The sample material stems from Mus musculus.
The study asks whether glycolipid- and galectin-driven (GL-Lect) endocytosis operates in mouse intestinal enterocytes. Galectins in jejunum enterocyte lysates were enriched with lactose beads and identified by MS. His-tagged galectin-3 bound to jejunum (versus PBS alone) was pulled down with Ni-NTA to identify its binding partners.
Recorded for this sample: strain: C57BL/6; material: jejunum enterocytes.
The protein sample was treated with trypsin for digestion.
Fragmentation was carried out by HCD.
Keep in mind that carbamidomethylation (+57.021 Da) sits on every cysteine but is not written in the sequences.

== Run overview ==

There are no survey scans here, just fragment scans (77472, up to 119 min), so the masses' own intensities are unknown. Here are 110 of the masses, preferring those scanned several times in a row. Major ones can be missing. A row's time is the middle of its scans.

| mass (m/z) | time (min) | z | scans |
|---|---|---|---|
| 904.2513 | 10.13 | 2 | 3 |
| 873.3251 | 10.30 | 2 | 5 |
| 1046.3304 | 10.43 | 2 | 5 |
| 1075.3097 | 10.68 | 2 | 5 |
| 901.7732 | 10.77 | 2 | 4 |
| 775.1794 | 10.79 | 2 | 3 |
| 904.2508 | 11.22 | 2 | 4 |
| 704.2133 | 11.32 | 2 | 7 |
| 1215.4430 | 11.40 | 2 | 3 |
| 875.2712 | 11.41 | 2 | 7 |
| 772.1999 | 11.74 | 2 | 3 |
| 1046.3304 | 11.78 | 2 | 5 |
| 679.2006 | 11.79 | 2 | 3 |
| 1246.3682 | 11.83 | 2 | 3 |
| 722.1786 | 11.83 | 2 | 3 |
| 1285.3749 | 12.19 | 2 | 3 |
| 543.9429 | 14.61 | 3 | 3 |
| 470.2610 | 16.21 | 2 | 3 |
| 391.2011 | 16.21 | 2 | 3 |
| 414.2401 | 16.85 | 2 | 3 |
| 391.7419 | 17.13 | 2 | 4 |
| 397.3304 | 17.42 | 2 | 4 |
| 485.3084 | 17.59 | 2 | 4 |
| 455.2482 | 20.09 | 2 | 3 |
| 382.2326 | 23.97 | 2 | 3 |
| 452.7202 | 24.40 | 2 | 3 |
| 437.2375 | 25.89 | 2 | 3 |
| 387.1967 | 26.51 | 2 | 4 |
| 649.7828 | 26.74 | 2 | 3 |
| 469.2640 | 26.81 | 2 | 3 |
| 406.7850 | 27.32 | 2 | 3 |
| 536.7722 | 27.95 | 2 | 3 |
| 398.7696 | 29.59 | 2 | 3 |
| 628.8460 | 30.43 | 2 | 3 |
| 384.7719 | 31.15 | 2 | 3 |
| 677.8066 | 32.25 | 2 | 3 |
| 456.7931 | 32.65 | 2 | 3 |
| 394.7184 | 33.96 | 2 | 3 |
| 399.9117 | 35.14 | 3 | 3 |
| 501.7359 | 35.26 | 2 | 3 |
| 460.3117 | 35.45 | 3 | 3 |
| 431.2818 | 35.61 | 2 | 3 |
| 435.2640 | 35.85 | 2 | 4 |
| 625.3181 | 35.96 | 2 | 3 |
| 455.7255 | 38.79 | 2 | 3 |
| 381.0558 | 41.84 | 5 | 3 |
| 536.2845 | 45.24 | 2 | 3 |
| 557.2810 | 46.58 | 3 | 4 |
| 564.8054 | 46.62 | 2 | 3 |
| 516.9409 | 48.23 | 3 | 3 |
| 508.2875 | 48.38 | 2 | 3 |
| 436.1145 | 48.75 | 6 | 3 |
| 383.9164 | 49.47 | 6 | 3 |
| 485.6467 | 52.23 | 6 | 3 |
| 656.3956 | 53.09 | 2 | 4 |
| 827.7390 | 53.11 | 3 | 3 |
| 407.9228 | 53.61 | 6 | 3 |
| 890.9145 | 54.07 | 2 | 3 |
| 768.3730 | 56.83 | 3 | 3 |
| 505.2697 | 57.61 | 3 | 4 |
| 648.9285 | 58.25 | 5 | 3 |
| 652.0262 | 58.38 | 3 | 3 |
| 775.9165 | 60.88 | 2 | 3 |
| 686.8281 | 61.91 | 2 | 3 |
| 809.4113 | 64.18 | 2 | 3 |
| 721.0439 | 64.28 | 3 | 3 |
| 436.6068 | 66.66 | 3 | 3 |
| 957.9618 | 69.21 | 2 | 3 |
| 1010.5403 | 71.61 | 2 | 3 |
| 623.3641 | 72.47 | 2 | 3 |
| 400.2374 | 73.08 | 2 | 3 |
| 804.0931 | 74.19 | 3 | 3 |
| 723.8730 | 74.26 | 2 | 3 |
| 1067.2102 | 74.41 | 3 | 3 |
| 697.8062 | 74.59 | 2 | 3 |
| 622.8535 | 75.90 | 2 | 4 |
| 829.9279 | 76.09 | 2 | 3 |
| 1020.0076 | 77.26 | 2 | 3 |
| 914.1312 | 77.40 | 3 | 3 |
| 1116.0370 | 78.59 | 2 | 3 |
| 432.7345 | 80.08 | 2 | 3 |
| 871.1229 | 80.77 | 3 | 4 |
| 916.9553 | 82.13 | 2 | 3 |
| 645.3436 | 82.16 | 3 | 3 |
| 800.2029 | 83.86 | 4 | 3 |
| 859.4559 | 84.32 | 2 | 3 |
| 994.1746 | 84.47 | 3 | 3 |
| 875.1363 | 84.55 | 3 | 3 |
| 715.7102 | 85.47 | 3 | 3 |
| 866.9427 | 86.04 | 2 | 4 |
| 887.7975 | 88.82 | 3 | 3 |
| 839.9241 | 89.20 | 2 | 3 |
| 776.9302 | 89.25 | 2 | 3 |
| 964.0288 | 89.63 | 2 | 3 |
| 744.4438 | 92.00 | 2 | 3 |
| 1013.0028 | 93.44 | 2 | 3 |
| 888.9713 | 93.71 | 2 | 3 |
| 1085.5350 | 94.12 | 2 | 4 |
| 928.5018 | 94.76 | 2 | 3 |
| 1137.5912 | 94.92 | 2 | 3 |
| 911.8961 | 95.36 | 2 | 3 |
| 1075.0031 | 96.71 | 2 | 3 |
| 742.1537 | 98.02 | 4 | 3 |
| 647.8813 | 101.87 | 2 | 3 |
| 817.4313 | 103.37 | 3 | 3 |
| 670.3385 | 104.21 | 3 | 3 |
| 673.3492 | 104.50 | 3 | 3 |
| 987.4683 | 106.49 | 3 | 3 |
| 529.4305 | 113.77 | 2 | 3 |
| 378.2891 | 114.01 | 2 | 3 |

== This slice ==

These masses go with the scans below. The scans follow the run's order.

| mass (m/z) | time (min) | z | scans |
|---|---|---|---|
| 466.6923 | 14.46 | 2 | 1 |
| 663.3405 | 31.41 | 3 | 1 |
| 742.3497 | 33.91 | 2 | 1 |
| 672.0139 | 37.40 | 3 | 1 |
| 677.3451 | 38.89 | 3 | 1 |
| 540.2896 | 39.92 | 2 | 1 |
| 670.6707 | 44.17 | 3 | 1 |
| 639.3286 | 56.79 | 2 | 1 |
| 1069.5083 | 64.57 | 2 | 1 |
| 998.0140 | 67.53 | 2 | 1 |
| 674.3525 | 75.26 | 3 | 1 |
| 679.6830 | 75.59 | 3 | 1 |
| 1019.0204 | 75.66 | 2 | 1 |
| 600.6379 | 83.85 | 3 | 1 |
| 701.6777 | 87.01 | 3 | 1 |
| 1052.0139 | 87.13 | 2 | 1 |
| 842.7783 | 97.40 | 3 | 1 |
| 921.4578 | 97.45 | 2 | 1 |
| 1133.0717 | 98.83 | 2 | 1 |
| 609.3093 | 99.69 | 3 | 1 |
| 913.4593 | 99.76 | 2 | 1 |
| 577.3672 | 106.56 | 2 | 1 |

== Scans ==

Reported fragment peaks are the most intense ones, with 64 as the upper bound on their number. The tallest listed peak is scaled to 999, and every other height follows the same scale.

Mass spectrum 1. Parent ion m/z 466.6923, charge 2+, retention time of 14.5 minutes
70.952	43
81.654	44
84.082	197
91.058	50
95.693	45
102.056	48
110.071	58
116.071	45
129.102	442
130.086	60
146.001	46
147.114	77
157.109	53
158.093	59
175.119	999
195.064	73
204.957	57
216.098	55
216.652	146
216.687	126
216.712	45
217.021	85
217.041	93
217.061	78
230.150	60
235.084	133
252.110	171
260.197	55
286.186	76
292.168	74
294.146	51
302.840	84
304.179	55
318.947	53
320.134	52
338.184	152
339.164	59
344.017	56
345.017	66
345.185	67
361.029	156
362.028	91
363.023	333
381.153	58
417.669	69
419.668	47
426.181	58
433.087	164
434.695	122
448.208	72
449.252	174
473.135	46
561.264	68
Proposed sequence: NHEEEM(+15.99)K
Assignment confidence: 0.55
Marked peaks: 84.08 = immonium K-NH3, 102.06 = immonium E, 110.07 = immonium H, 129.10 = y(1)-H2O, 130.09 = y(1)-NH3, 147.11 = y(1), 230.15 = y(2)-CH4SO, 235.08 = b(2)-NH3, 252.11 = b(2), 294.15 = y(2), 381.15 = b(3), 434.70 = p-CH4SO²⁺

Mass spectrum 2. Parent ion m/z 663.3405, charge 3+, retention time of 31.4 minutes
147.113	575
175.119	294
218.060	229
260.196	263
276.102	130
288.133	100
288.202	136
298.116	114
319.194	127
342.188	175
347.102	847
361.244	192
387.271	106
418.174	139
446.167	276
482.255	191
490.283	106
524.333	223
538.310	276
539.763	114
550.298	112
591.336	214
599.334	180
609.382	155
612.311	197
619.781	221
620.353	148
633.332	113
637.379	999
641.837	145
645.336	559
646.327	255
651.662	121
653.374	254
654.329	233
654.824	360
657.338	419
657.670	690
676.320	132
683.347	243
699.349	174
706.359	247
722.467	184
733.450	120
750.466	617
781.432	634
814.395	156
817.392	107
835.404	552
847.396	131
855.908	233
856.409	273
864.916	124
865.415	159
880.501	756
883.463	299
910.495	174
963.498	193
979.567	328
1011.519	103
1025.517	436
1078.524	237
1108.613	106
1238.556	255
Proposed sequence: QGRPVVICDKEDTETIK
Assignment confidence: 0.99
Marked peaks: 147.11 = y(1), 260.20 = y(2), 319.19 = b(6)²⁺, 342.19 = b(3), 361.24 = y(3), 482.26 = y(8)²⁺, 490.28 = y(4), 538.31 = b(5), 539.76 = y(9)²⁺, 591.34 = y(5), 609.38 = a(6), 619.78 = y(10)²⁺, 620.35 = b(6)-NH3, 637.38 = b(6), 641.84 = b(11)²⁺, 657.34 = p-H2O³⁺, 657.67 = p-NH3³⁺, 676.32 = y(11)²⁺, 699.35 = b(12)²⁺, 706.36 = y(6), 722.47 = a(7), 750.47 = b(7), 814.40 = b(14)²⁺, 817.39 = y(7)-H2O, 835.40 = y(7), 855.91 = b(15)-H2O²⁺, 856.41 = b(15)-NH3²⁺, 864.92 = b(15)²⁺, 865.42 = b(15)²⁺ M+1, 910.50 = b(8), 963.50 = y(8), 1025.52 = b(9), 1078.52 = y(9), 1238.56 = y(10)
Probable co-eluting peptide: CGEVVQEHVIR (2+), giving 175.12 = y(1), 218.06 = b(2), 288.20 = y(2), 347.10 = b(3), 387.27 = y(3), 446.17 = b(4), 524.33 = y(4), 653.37 = y(5), 781.43 = y(6), 880.50 = y(7), 979.57 = y(8), 1108.61 = y(9)

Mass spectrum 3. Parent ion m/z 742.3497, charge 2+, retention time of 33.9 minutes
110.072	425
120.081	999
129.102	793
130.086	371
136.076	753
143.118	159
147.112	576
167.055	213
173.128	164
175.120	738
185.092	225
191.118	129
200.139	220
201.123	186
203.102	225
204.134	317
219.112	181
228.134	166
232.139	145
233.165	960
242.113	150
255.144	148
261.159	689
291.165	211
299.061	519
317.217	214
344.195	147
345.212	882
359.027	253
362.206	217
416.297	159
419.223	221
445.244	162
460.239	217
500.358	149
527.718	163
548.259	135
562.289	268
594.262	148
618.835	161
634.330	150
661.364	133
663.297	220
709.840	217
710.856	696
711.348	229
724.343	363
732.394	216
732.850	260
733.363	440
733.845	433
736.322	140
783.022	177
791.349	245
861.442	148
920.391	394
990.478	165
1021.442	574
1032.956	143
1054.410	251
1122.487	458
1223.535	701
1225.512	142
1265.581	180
Proposed sequence: LFTTTEQDEQGSK
Assignment confidence: 0.99
Marked peaks: 120.08 = immonium F, 129.10 = y(1)-H2O, 130.09 = y(1)-NH3, 147.11 = y(1), 233.17 = a(2), 261.16 = b(2), 291.17 = y(3), 344.20 = b(3)-H2O, 362.21 = b(3), 419.22 = y(4), 445.24 = b(4)-H2O, 663.30 = y(6), 791.35 = y(7), 920.39 = y(8), 1021.44 = y(9), 1122.49 = y(10), 1223.54 = y(11)

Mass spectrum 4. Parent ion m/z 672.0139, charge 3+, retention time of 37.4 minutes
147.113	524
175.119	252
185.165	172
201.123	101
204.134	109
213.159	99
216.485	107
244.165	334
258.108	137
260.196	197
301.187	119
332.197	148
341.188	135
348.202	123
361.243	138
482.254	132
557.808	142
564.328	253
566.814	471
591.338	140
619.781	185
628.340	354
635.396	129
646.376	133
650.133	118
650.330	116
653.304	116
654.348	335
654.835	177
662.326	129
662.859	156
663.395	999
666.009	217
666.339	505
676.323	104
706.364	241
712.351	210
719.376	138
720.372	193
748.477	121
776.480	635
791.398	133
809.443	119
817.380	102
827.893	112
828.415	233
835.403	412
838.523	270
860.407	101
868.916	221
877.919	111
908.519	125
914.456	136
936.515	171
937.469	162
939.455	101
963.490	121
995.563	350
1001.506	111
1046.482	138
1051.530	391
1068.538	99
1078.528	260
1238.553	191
Relative to scan 2, the neutral mass is about 26.02 Da heavier. Shared peaks include scan 2's y(6), y(7), y(8), y(8)²⁺, y(9), y(10), y(10)²⁺ and y(11)²⁺. Moved by the same mass, divided by the ion's charge: scan 2's b(5) to 564.33, b(6) to 663.40, b(6)²⁺ to 332.20, b(7) to 776.48, b(8) to 936.52.
Proposed sequence: (+26.02)-QGRPVVICDKEDTETIK
Assignment confidence: 0.70
Marked peaks: 147.11 = y(1), 185.17 = VI-CO internal, 213.16 = VI internal, 260.20 = y(2), 332.20 = b(6)²⁺, 361.24 = y(3), 482.25 = y(8)²⁺, 564.33 = b(5), 591.34 = y(5), 619.78 = y(10)²⁺, 635.40 = a(6), 646.38 = b(6)-NH3, 654.84 = b(11)²⁺, 663.40 = b(6), 666.01 = p-H2O³⁺, 666.34 = p-NH3³⁺, 676.32 = y(11)²⁺, 706.36 = y(6), 712.35 = b(12)²⁺, 748.48 = a(7), 776.48 = b(7), 817.38 = y(7)-H2O, 835.40 = y(7), 868.92 = b(15)-H2O²⁺, 877.92 = b(15)²⁺, 936.52 = b(8), 963.49 = y(8), 1051.53 = b(9), 1078.53 = y(9), 1238.55 = y(10)

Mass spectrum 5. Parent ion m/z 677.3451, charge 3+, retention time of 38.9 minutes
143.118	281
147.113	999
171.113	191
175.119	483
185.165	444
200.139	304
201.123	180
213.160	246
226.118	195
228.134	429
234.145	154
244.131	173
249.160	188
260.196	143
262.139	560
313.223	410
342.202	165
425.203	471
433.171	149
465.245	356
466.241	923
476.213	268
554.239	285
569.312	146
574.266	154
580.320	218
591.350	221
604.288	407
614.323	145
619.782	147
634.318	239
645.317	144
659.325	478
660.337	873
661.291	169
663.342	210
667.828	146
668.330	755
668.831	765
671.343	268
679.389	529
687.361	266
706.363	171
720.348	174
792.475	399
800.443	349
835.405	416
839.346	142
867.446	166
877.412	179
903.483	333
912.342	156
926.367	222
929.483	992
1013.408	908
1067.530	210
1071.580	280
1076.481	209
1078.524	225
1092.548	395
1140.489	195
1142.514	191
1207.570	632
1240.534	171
Against scan 2, the neutral mass is about 42.01 Da heavier. Recurring here: scan 2's y(1), y(2), y(6), y(7), y(9) and y(10)²⁺. Moved by the same mass, divided by the ion's charge: that scan's b(5) to 580.32, b(6) to 679.39, b(7) to 792.48, b(9) to 1067.53, b(12)²⁺ to 720.35.
Proposed sequence: (+42.01)-QGRPVVICDKEDTETIK
Assignment confidence: 0.75
Marked peaks: 147.11 = y(1), 260.20 = y(2), 580.32 = b(5), 619.78 = y(10)²⁺, 671.34 = p-H2O³⁺, 679.39 = b(6), 706.36 = y(6), 720.35 = b(12)²⁺, 792.48 = b(7), 835.41 = y(7), 877.41 = b(15)-NH3²⁺, 1067.53 = b(9), 1078.52 = y(9)

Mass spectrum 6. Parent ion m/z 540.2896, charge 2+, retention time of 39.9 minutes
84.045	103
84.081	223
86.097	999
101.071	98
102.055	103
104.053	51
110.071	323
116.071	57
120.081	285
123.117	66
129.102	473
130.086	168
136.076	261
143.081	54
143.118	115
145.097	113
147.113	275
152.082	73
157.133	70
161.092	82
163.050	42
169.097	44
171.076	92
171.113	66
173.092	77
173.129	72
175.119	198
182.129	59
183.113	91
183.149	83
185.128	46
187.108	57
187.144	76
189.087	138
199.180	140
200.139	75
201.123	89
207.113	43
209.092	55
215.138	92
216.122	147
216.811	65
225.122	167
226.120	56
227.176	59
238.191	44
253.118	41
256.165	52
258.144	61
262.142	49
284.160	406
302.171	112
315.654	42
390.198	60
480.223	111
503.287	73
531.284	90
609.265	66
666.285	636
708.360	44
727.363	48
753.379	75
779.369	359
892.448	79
Proposed sequence: QVVSYLQDK
Assignment confidence: 0.99
Marked peaks: 84.05 = immonium Q-NH3, 84.08 = immonium K-NH3, 86.10 = immonium L/I, 101.07 = a(1), 129.10 = y(1)-H2O, 130.09 = y(1)-NH3, 136.08 = immonium Y, 147.11 = y(1), 200.14 = a(2), 262.14 = y(2), 390.20 = y(3), 503.29 = y(4), 531.28 = p-H2O²⁺, 753.38 = y(6)
Probable co-eluting peptide: STIIGESMSR (2+), giving 175.12 = y(1), 189.09 = b(2), 302.17 = b(3), 480.22 = y(4), 609.27 = y(5), 666.29 = y(6), 779.37 = y(7)

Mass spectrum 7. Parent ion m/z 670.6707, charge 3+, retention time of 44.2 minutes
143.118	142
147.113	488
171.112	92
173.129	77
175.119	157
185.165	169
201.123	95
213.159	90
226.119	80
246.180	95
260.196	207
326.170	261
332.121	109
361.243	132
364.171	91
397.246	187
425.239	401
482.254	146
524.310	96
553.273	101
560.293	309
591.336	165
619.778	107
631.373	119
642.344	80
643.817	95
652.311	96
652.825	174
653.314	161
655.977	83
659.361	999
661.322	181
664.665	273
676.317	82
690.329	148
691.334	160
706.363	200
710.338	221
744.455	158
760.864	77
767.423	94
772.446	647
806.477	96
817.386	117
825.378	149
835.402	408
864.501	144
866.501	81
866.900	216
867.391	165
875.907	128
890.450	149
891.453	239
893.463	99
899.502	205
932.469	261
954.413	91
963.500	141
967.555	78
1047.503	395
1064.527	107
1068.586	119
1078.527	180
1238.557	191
Proposed sequence: not identified

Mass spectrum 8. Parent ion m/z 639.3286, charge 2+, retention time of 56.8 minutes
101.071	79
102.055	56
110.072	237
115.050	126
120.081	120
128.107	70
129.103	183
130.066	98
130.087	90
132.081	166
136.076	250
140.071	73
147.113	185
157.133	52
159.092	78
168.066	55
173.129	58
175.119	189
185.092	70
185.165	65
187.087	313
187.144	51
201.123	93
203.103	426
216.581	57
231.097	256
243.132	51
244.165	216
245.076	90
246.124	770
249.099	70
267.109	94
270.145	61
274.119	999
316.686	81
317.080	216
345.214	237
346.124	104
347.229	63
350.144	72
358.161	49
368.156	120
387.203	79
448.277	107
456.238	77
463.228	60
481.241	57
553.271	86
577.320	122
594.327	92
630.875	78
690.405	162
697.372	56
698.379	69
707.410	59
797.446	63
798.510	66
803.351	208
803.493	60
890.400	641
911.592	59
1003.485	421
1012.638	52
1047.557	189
Proposed sequence: TEDELLETSLK
Assignment confidence: 0.99
Marked peaks: 102.06 = immonium E, 129.10 = y(1)-H2O, 130.09 = y(1)-NH3, 147.11 = y(1), 203.10 = a(2), 231.10 = b(2), 346.12 = b(3), 347.23 = y(3), 448.28 = y(4), 577.32 = y(5), 690.41 = y(6), 803.49 = y(7), 1047.56 = y(9)
Probable co-eluting peptide: SWLSYSYQSR (2+), giving 175.12 = y(1), 274.12 = b(2), 387.20 = b(3), 553.27 = y(4), 890.40 = y(7), 1003.49 = y(8)

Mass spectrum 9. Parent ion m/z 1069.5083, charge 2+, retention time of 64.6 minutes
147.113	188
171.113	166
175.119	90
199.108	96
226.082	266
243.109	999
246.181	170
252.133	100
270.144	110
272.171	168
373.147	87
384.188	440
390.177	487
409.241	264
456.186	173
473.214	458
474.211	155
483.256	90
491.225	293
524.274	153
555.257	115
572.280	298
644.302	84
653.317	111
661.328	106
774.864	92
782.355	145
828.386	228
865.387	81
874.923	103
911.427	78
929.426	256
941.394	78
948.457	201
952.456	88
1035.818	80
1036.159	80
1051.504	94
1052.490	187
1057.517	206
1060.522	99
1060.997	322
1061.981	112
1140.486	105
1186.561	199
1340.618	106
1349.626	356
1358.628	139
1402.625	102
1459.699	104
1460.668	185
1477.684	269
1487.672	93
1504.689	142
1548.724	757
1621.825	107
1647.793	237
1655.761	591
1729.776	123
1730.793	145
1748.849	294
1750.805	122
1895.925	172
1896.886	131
Proposed sequence: NQFTVAQYEKFEEDYVK
Assignment confidence: 0.99
Marked peaks: 147.11 = y(1), 171.11 = VA internal, 226.08 = b(2)-NH3, 243.11 = b(2), 246.18 = y(2), 373.15 = b(3)-NH3, 390.18 = b(3), 409.24 = y(3), 473.21 = b(4)-H2O, 491.23 = b(4), 524.27 = y(4), 572.28 = b(5)-H2O, 644.30 = b(6)-NH3, 653.32 = y(5), 661.33 = b(6), 774.86 = y(12)²⁺, 782.36 = y(6), 865.39 = b(14)²⁺, 874.92 = y(14)²⁺, 929.43 = y(7), 948.46 = y(15)²⁺, 952.46 = b(8), 1057.52 = y(8), 1061.00 = p-NH3²⁺, 1186.56 = y(9), 1349.63 = y(10), 1460.67 = y(11)-NH3, 1477.68 = y(11), 1548.72 = y(12), 1647.79 = y(13), 1729.78 = b(14), 1730.79 = b(14) M+1, 1748.85 = y(14), 1895.93 = y(15)

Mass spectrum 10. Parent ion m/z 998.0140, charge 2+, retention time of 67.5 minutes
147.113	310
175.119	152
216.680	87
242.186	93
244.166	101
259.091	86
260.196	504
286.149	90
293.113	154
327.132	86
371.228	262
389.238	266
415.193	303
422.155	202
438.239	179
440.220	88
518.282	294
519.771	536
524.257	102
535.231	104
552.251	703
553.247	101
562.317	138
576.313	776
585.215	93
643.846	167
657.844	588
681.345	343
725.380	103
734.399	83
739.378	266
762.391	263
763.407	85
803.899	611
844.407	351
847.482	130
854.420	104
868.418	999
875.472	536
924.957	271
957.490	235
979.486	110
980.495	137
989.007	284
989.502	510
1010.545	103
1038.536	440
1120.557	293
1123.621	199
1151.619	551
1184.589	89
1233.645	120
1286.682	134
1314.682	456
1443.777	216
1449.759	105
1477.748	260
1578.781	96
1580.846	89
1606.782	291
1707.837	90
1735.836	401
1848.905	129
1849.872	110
Proposed sequence: REEHPLLYLYYEELK
Assignment confidence: 0.99
Marked peaks: 147.11 = y(1), 242.19 = y(2)-H2O, 259.09 = EE internal, 260.20 = y(2), 286.15 = b(2), 293.11 = YE internal, 327.13 = YY internal, 371.23 = y(3)-H2O, 389.24 = y(3), 415.19 = b(3), 422.16 = YEE internal, 438.24 = b(7)²⁺, 440.22 = YLY internal, 518.28 = y(4), 519.77 = b(8)²⁺, 524.26 = a(4), 552.25 = b(4), 576.31 = b(9)²⁺, 585.22 = YYEE internal, 657.84 = b(10)²⁺, 681.35 = y(5), 739.38 = b(11)²⁺, 762.39 = b(6), 803.90 = b(12)²⁺, 844.41 = y(6), 847.48 = a(7), 868.42 = b(13)²⁺, 875.47 = b(7), 924.96 = b(14)²⁺, 957.49 = y(7), 989.01 = p-H2O²⁺, 989.50 = p-NH3²⁺, 1010.55 = a(8), 1038.54 = b(8), 1120.56 = y(8), 1123.62 = a(9), 1151.62 = b(9), 1233.65 = y(9), 1286.68 = a(10), 1314.68 = b(10), 1443.78 = y(11), 1449.76 = a(11), 1477.75 = b(11), 1580.85 = y(12), 1606.78 = b(12), 1707.84 = a(13), 1735.84 = b(13), 1848.91 = b(14)

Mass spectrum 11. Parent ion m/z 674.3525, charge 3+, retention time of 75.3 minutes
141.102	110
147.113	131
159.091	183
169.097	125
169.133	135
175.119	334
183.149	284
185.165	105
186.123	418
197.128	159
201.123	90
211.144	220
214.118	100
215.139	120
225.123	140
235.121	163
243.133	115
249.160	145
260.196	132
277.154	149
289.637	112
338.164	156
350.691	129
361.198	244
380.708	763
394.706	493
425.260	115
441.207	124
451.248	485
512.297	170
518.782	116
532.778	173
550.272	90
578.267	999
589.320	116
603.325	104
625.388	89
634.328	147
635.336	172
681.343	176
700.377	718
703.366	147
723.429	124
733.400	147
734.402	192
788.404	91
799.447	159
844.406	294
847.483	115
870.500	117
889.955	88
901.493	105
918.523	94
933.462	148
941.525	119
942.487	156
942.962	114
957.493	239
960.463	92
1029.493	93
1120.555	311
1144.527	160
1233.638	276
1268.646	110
Compared with scan 10, the neutral mass is about 26.02 Da heavier. Recurring here: scan 10's y(1), y(2), y(5), y(6), y(7), y(8) and y(9). Moved by the same mass, divided by the ion's charge: that scan's b(3) to 441.21, b(4) to 578.27, b(6) to 788.40, b(7) to 901.49, b(7)²⁺ to 451.25.
Proposed sequence: (+26.02)-REEHPLLYLYYEELK
Assignment confidence: 0.80
Marked peaks: 147.11 = y(1), 260.20 = y(2), 289.64 = b(4)²⁺, 338.16 = b(5)²⁺, 394.71 = b(6)²⁺, 441.21 = b(3), 451.25 = b(7)²⁺, 532.78 = b(8)²⁺, 550.27 = a(4), 578.27 = b(4), 589.32 = b(9)²⁺, 681.34 = y(5), 788.40 = b(6), 844.41 = y(6), 901.49 = b(7), 957.49 = y(7), 1120.56 = y(8), 1233.64 = y(9)

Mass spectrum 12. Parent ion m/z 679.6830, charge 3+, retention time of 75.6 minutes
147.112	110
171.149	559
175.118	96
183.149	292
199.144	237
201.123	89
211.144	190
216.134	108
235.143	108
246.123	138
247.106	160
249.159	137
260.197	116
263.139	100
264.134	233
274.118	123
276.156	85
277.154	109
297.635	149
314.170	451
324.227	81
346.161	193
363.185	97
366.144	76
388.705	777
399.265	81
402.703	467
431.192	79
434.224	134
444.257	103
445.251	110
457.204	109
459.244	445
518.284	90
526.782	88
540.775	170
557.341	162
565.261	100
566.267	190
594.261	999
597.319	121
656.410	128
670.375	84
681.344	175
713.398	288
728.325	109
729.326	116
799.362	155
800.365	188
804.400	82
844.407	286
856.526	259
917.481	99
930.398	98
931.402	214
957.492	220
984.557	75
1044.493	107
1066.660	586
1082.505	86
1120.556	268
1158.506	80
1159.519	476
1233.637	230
Compared with scan 10, this peptide measures about 42.01 Da heavier. The peaks in common include scan 10's y(1), y(2), y(4), y(5), y(6), y(7), y(8) and y(9). Moved by the same mass, divided by the ion's charge: scan 10's b(3) to 457.20, b(4) to 594.26, b(6) to 804.40, b(7) to 917.48, b(7)²⁺ to 459.24.
Proposed sequence: (+42.01)-REEHPLLYLYYEELK
Assignment confidence: 0.75
Marked peaks: 147.11 = y(1), 260.20 = y(2), 297.64 = b(4)²⁺, 324.23 = PLL internal, 346.16 = b(5)²⁺, 402.70 = b(6)²⁺, 457.20 = b(3), 459.24 = b(7)²⁺, 518.28 = y(4), 540.78 = b(8)²⁺, 566.27 = a(4), 594.26 = b(4), 597.32 = b(9)²⁺, 681.34 = y(5), 804.40 = b(6), 844.41 = y(6), 917.48 = b(7), 957.49 = y(7), 1120.56 = y(8), 1233.64 = y(9)

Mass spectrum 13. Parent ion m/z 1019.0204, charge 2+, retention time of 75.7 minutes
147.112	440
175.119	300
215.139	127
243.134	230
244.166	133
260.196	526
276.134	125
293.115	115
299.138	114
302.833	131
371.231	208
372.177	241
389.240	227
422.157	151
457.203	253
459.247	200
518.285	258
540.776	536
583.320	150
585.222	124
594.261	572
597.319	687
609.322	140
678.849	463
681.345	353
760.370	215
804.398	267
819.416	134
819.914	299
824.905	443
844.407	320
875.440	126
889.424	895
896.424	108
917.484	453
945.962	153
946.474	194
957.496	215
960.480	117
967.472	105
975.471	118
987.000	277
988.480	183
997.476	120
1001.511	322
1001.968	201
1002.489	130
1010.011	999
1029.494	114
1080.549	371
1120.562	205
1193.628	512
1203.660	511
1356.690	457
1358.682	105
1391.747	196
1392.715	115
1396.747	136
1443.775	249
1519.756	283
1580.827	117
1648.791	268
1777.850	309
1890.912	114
Against scan 10, this peptide measures about 42.01 Da heavier. The peaks in common include scan 10's y(3), y(4), y(5), y(6), y(7), y(8), y(11) and y(12). Shifted by that mass, divided by the ion's charge: that scan's b(3) to 457.20, b(4) to 594.26, b(6) to 804.40, b(7) to 917.48, b(7)²⁺ to 459.25.
Proposed sequence: (+42.01)-REEHPLLYLYYEELK
Assignment confidence: 0.75
Marked peaks: 147.11 = y(1), 215.14 = EL-CO internal, 243.13 = EL internal, 260.20 = y(2), 293.12 = YE internal, 371.23 = y(3)-H2O, 372.18 = EEL internal, 389.24 = y(3), 422.16 = YEE internal, 457.20 = b(3), 459.25 = b(7)²⁺, 518.29 = y(4), 540.78 = b(8)²⁺, 585.22 = YYEE internal, 594.26 = b(4), 597.32 = b(9)²⁺, 678.85 = b(10)²⁺, 681.35 = y(5), 804.40 = b(6), 824.91 = b(12)²⁺, 844.41 = y(6), 889.42 = b(13)²⁺, 917.48 = b(7), 945.96 = b(14)²⁺, 957.50 = y(7), 1010.01 = p-H2O²⁺, 1080.55 = b(8), 1120.56 = y(8), 1193.63 = b(9), 1356.69 = b(10), 1443.78 = y(11), 1519.76 = b(11), 1580.83 = y(12), 1648.79 = b(12), 1777.85 = b(13), 1890.91 = b(14)

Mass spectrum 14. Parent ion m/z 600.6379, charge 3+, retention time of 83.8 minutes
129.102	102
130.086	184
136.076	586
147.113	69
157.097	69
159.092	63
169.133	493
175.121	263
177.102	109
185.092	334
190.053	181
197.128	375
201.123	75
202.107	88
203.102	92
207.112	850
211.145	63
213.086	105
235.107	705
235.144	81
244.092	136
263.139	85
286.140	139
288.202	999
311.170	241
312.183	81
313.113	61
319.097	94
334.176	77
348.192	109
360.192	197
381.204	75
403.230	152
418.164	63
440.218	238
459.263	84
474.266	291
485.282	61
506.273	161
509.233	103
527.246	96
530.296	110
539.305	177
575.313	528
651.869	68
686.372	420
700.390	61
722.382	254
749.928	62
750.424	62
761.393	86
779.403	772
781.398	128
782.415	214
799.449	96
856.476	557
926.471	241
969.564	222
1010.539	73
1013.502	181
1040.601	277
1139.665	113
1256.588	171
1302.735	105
Proposed sequence: AYLPVNESFGFTADLR
Assignment confidence: 0.99
Marked peaks: 136.08 = immonium Y, 169.13 = PV-CO internal, 175.12 = y(1), 197.13 = PV internal, 207.11 = a(2), 211.15 = LP internal, 235.11 = b(2), 244.09 = NE internal, 288.20 = y(2), 311.17 = PVN internal, 348.19 = b(3), 381.20 = y(7)-H2O²⁺, 403.23 = y(3), 474.27 = y(4), 527.25 = PVNES internal, 575.31 = y(5), 722.38 = y(6), 761.39 = y(7)-H2O, 779.40 = y(7), 926.47 = y(8), 1013.50 = y(9), 1256.59 = y(11)
Probable co-eluting peptide: TTTPVYVALGIFVQHR (3+), giving 203.10 = b(2), 539.31 = y(4), 686.37 = y(5), 856.48 = y(7), 969.56 = y(8), 1040.60 = y(9), 1139.67 = y(10), 1302.74 = y(11)

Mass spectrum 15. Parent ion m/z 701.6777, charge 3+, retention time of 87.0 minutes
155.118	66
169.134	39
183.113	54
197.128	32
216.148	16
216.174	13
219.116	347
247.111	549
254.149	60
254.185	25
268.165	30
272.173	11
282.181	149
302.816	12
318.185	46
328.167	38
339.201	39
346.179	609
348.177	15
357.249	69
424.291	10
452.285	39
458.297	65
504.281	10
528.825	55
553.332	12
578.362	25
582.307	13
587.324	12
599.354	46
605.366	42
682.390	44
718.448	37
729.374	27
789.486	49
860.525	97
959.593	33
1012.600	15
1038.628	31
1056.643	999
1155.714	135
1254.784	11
Proposed sequence: QLVSSMDVAETNVFFYPR
Assignment confidence: 0.60
Marked peaks: 272.17 = y(2), 582.31 = y(4), 729.37 = y(5)
Probable co-eluting peptide: M(+15.99)VVPVAALFTPLK (2+), giving 247.11 = b(2), 346.18 = b(3), 357.25 = y(3), 458.30 = y(4), 605.37 = y(5), 718.45 = y(6), 789.49 = y(7), 860.53 = y(8), 959.59 = y(9), 1056.64 = y(10), 1155.71 = y(11), 1254.78 = y(12)

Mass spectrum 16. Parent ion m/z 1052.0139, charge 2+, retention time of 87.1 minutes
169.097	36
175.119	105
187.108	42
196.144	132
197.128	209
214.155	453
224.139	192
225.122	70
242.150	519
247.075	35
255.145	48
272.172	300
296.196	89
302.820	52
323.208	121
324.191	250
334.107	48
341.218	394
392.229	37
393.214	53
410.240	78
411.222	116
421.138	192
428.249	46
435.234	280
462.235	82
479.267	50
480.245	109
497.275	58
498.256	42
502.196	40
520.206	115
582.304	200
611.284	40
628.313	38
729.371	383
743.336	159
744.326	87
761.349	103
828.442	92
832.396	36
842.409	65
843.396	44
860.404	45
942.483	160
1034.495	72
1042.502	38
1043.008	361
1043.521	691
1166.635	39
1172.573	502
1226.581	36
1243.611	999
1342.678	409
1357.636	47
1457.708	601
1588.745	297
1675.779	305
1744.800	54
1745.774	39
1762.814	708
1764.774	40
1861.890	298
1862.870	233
Proposed sequence: QLVSSMDVAETNVFFYPR
Assignment confidence: 0.99
Marked peaks: 169.10 = VS-H2O internal, 175.12 = y(1), 187.11 = VS internal, 214.16 = a(2), 224.14 = b(2)-H2O, 225.12 = b(2)-NH3, 242.15 = b(2), 247.08 = MD internal, 255.15 = y(2)-NH3, 272.17 = y(2), 323.21 = b(3)-H2O, 324.19 = b(3)-NH3, 334.11 = SMD internal, 341.22 = b(3), 410.24 = b(4)-H2O, 411.22 = b(4)-NH3, 421.14 = SSMD internal, 428.25 = b(4), 435.23 = y(3), 462.24 = TNVF internal, 497.28 = b(5)-H2O, 498.26 = b(5)-NH3, 582.30 = y(4), 628.31 = b(6)-H2O, 729.37 = y(5), 743.34 = b(7)-H2O, 744.33 = b(7)-NH3, 761.35 = b(7), 828.44 = y(6), 842.41 = b(8)-H2O, 843.40 = b(8)-NH3, 942.48 = y(7), 1043.01 = p-H2O²⁺, 1043.52 = y(8), 1172.57 = y(9), 1226.58 = y(10)-NH3, 1243.61 = y(10), 1342.68 = y(11), 1357.64 = b(13)-NH3, 1457.71 = y(12), 1588.75 = y(13), 1675.78 = y(14), 1744.80 = y(15)-H2O, 1745.77 = y(15)-NH3, 1762.81 = y(15), 1861.89 = y(16)

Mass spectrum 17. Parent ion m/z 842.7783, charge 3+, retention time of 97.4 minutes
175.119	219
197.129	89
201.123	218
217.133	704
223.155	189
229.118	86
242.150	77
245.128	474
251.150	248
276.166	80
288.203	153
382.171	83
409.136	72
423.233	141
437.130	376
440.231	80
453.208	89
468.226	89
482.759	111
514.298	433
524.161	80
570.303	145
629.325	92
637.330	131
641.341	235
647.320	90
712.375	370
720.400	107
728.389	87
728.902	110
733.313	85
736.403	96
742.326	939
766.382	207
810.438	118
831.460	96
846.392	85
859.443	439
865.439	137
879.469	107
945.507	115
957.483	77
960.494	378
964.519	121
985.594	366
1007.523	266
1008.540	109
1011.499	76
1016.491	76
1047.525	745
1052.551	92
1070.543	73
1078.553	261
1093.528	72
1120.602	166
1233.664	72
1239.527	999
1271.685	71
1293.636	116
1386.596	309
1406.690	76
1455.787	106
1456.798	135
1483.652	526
Proposed sequence: HLSDAIVEVEEALIQIHDPELR
Assignment confidence: 0.99
Marked peaks: 175.12 = y(1), 223.16 = a(2), 251.15 = b(2), 288.20 = y(2), 440.23 = y(7)²⁺, 453.21 = b(4), 482.76 = b(9)²⁺, 514.30 = y(4), 629.33 = y(5), 637.33 = b(6), 647.32 = b(12)²⁺, 736.40 = b(7), 766.38 = y(6), 865.44 = b(8), 879.47 = y(7), 945.51 = y(16)²⁺, 964.52 = b(9), 1007.52 = y(8), 1120.60 = y(9), 1293.64 = b(12)

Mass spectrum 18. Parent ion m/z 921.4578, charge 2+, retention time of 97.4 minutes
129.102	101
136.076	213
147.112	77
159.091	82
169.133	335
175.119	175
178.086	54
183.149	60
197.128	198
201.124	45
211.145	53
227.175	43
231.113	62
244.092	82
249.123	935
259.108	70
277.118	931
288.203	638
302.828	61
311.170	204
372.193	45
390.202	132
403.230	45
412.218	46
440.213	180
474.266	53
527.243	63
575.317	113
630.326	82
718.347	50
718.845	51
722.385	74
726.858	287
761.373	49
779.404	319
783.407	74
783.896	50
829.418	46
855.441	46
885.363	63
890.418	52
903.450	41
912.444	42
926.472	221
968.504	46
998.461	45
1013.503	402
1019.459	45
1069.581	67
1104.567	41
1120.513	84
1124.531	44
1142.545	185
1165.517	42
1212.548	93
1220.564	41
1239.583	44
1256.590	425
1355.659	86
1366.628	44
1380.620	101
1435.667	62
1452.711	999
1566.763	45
Against scan 14, this peptide measures about 42.01 Da heavier. Recurring here: that scan's y(3), y(4), y(5), y(6), y(7), y(8), y(9) and y(11). Moved by the same mass: that scan's b(2) to 277.12, b(3) to 390.20.
Proposed sequence: (+42.01)-AYLPVNESFGFTADLR
Assignment confidence: 0.75
Marked peaks: 136.08 = immonium Y, 169.13 = PV-CO internal, 175.12 = y(1), 183.15 = LP-CO internal, 197.13 = PV internal, 211.15 = LP internal, 244.09 = NE internal, 249.12 = a(2), 259.11 = b(2)-H2O, 277.12 = b(2), 288.20 = y(2), 311.17 = PVN internal, 372.19 = b(3)-H2O, 390.20 = b(3), 403.23 = y(3), 440.21 = PVNE internal, 474.27 = y(4), 527.24 = PVNES internal, 575.32 = y(5), 718.35 = y(13)-NH3²⁺, 718.85 = y(13)-NH3²⁺ M+1, 722.39 = y(6), 726.86 = y(13)²⁺, 779.40 = y(7), 783.41 = y(14)²⁺, 912.44 = p-H2O²⁺, 926.47 = y(8), 1013.50 = y(9), 1124.53 = y(10)-H2O, 1142.55 = y(10), 1256.59 = y(11), 1355.66 = y(12), 1452.71 = y(13)

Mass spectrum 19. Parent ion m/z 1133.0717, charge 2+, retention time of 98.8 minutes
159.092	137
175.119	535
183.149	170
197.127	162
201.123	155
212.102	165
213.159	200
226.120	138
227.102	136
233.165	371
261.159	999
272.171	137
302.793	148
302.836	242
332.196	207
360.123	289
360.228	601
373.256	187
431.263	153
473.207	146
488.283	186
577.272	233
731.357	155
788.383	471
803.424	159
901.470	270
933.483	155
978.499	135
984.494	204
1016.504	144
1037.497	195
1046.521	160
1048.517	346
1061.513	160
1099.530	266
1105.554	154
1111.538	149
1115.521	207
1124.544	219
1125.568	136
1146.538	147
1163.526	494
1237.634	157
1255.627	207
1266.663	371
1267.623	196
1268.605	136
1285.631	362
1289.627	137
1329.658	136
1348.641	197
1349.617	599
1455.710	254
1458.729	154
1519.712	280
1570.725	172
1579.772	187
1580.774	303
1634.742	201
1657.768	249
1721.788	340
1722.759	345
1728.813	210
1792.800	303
Proposed sequence: FLVLASDGLWDM(+15.99)LGNEDVVR
Assignment confidence: 0.90
Marked peaks: 159.09 = immonium W, 175.12 = y(1), 213.16 = LV internal, 233.17 = a(2), 261.16 = b(2), 360.23 = b(3), 373.26 = y(3), 488.28 = y(4), 731.36 = y(6), 788.38 = y(7), 803.42 = b(8), 901.47 = y(8), 1048.52 = y(9), 1099.53 = y(10)-CH4SO, 1124.54 = p-NH3²⁺, 1163.53 = y(10), 1349.62 = y(11), 1455.71 = y(13)-CH4SO, 1519.71 = y(13), 1634.74 = y(14), 1657.77 = y(15)-CH4SO, 1721.79 = y(15), 1728.81 = y(16)-CH4SO, 1792.80 = y(16)

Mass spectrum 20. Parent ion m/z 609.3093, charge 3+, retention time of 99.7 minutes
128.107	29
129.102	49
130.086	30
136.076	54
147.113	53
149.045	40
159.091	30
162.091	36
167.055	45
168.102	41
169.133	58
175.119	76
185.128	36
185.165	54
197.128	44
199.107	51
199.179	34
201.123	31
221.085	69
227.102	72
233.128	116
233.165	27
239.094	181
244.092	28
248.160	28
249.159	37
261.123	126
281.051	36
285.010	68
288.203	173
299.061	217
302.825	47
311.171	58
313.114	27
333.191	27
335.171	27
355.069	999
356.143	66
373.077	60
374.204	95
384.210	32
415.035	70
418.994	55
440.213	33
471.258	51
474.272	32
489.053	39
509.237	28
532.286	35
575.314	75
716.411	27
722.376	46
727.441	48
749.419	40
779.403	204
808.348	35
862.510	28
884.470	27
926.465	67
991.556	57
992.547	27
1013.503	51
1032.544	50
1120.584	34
Compared with scan 14, the neutral mass is about 26.01 Da heavier. Recurring here: scan 14's y(1), y(2), y(4), y(5), y(6), y(7), y(8) and y(9). Moved by the same mass: that scan's b(2) to 261.12, b(3) to 374.20.
Proposed sequence: (+26.02)-AYLPVNESFGFTADLR
Assignment confidence: 0.85
Marked peaks: 136.08 = immonium Y, 175.12 = y(1), 233.13 = a(2), 261.12 = b(2), 288.20 = y(2), 311.17 = PVN internal, 374.20 = b(3), 440.21 = PVNE internal, 471.26 = b(4), 474.27 = y(4), 575.31 = y(5), 722.38 = y(6), 779.40 = y(7), 926.47 = y(8), 1013.50 = y(9)

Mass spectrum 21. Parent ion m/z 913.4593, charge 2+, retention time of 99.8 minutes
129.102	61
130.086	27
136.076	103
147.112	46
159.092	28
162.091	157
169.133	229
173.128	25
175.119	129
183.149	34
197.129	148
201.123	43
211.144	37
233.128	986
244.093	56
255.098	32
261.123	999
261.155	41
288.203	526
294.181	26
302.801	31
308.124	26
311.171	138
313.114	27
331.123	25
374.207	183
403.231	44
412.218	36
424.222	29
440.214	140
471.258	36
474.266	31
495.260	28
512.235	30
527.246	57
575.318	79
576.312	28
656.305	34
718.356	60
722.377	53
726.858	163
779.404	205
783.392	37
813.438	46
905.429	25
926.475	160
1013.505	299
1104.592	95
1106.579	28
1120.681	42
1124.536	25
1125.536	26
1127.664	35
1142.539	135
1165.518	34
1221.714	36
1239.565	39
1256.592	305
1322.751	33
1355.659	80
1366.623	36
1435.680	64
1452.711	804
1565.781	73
The same neutral mass as scan 20, at another charge and at about the same time. Shared peaks include scan 20's y(1), y(2), y(4), y(5), y(6), y(7), y(8) and y(9).
Proposed sequence: (+26.02)-AYLPVNESFGFTADLR
Assignment confidence: 0.85
Marked peaks: 136.08 = immonium Y, 169.13 = PV-CO internal, 175.12 = y(1), 183.15 = LP-CO internal, 197.13 = PV internal, 211.14 = LP internal, 233.13 = a(2), 244.09 = NE internal, 261.12 = b(2), 288.20 = y(2), 311.17 = PVN internal, 313.11 = NES-H2O internal, 331.12 = NES internal, 374.21 = b(3), 403.23 = y(3), 440.21 = PVNE internal, 471.26 = b(4), 474.27 = y(4), 527.25 = PVNES internal, 575.32 = y(5), 722.38 = y(6), 726.86 = y(13)²⁺, 779.40 = y(7), 783.39 = y(14)²⁺, 926.48 = y(8), 1013.51 = y(9), 1124.54 = y(10)-H2O, 1125.54 = y(10)-H2O M+1, 1142.54 = y(10), 1239.57 = y(11)-NH3, 1256.59 = y(11), 1355.66 = y(12), 1435.68 = y(13)-NH3, 1452.71 = y(13), 1565.78 = y(14)

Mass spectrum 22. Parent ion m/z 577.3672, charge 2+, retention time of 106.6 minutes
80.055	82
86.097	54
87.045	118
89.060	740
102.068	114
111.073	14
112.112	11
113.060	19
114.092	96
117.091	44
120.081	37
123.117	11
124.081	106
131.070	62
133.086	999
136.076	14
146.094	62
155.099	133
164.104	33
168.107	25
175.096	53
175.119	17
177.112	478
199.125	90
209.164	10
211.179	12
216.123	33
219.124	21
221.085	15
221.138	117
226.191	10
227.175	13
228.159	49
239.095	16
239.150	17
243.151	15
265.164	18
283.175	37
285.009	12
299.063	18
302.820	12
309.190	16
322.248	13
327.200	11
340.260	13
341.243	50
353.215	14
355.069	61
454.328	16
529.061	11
Proposed sequence: no confident match

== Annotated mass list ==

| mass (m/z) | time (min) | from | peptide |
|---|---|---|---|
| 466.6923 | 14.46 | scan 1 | NHEEEM(+15.99)K (uncertain) |
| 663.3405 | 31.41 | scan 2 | QGRPVVICDKEDTETIK |
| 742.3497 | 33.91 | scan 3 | LFTTTEQDEQGSK |
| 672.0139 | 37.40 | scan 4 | (+26.02)-QGRPVVICDKEDTETIK (uncertain) |
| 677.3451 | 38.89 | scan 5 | (+42.01)-QGRPVVICDKEDTETIK (uncertain) |
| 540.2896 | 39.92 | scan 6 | QVVSYLQDK |
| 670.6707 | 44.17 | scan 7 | no label |
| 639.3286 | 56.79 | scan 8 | TEDELLETSLK |
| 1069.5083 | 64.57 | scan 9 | NQFTVAQYEKFEEDYVK |
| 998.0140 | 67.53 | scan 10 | REEHPLLYLYYEELK |
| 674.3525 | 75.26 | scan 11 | (+26.02)-REEHPLLYLYYEELK (uncertain) |
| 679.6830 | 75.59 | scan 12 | (+42.01)-REEHPLLYLYYEELK (uncertain) |
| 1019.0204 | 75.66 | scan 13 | (+42.01)-REEHPLLYLYYEELK (uncertain) |
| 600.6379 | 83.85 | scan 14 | AYLPVNESFGFTADLR |
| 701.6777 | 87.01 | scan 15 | QLVSSMDVAETNVFFYPR (uncertain) |
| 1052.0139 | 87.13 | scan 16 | QLVSSMDVAETNVFFYPR |
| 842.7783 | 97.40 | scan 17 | HLSDAIVEVEEALIQIHDPELR |
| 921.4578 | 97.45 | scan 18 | (+42.01)-AYLPVNESFGFTADLR (uncertain) |
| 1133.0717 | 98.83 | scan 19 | FLVLASDGLWDM(+15.99)LGNEDVVR |
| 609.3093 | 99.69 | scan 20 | (+26.02)-AYLPVNESFGFTADLR |
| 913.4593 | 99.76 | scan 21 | (+26.02)-AYLPVNESFGFTADLR |
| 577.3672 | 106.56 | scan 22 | no label |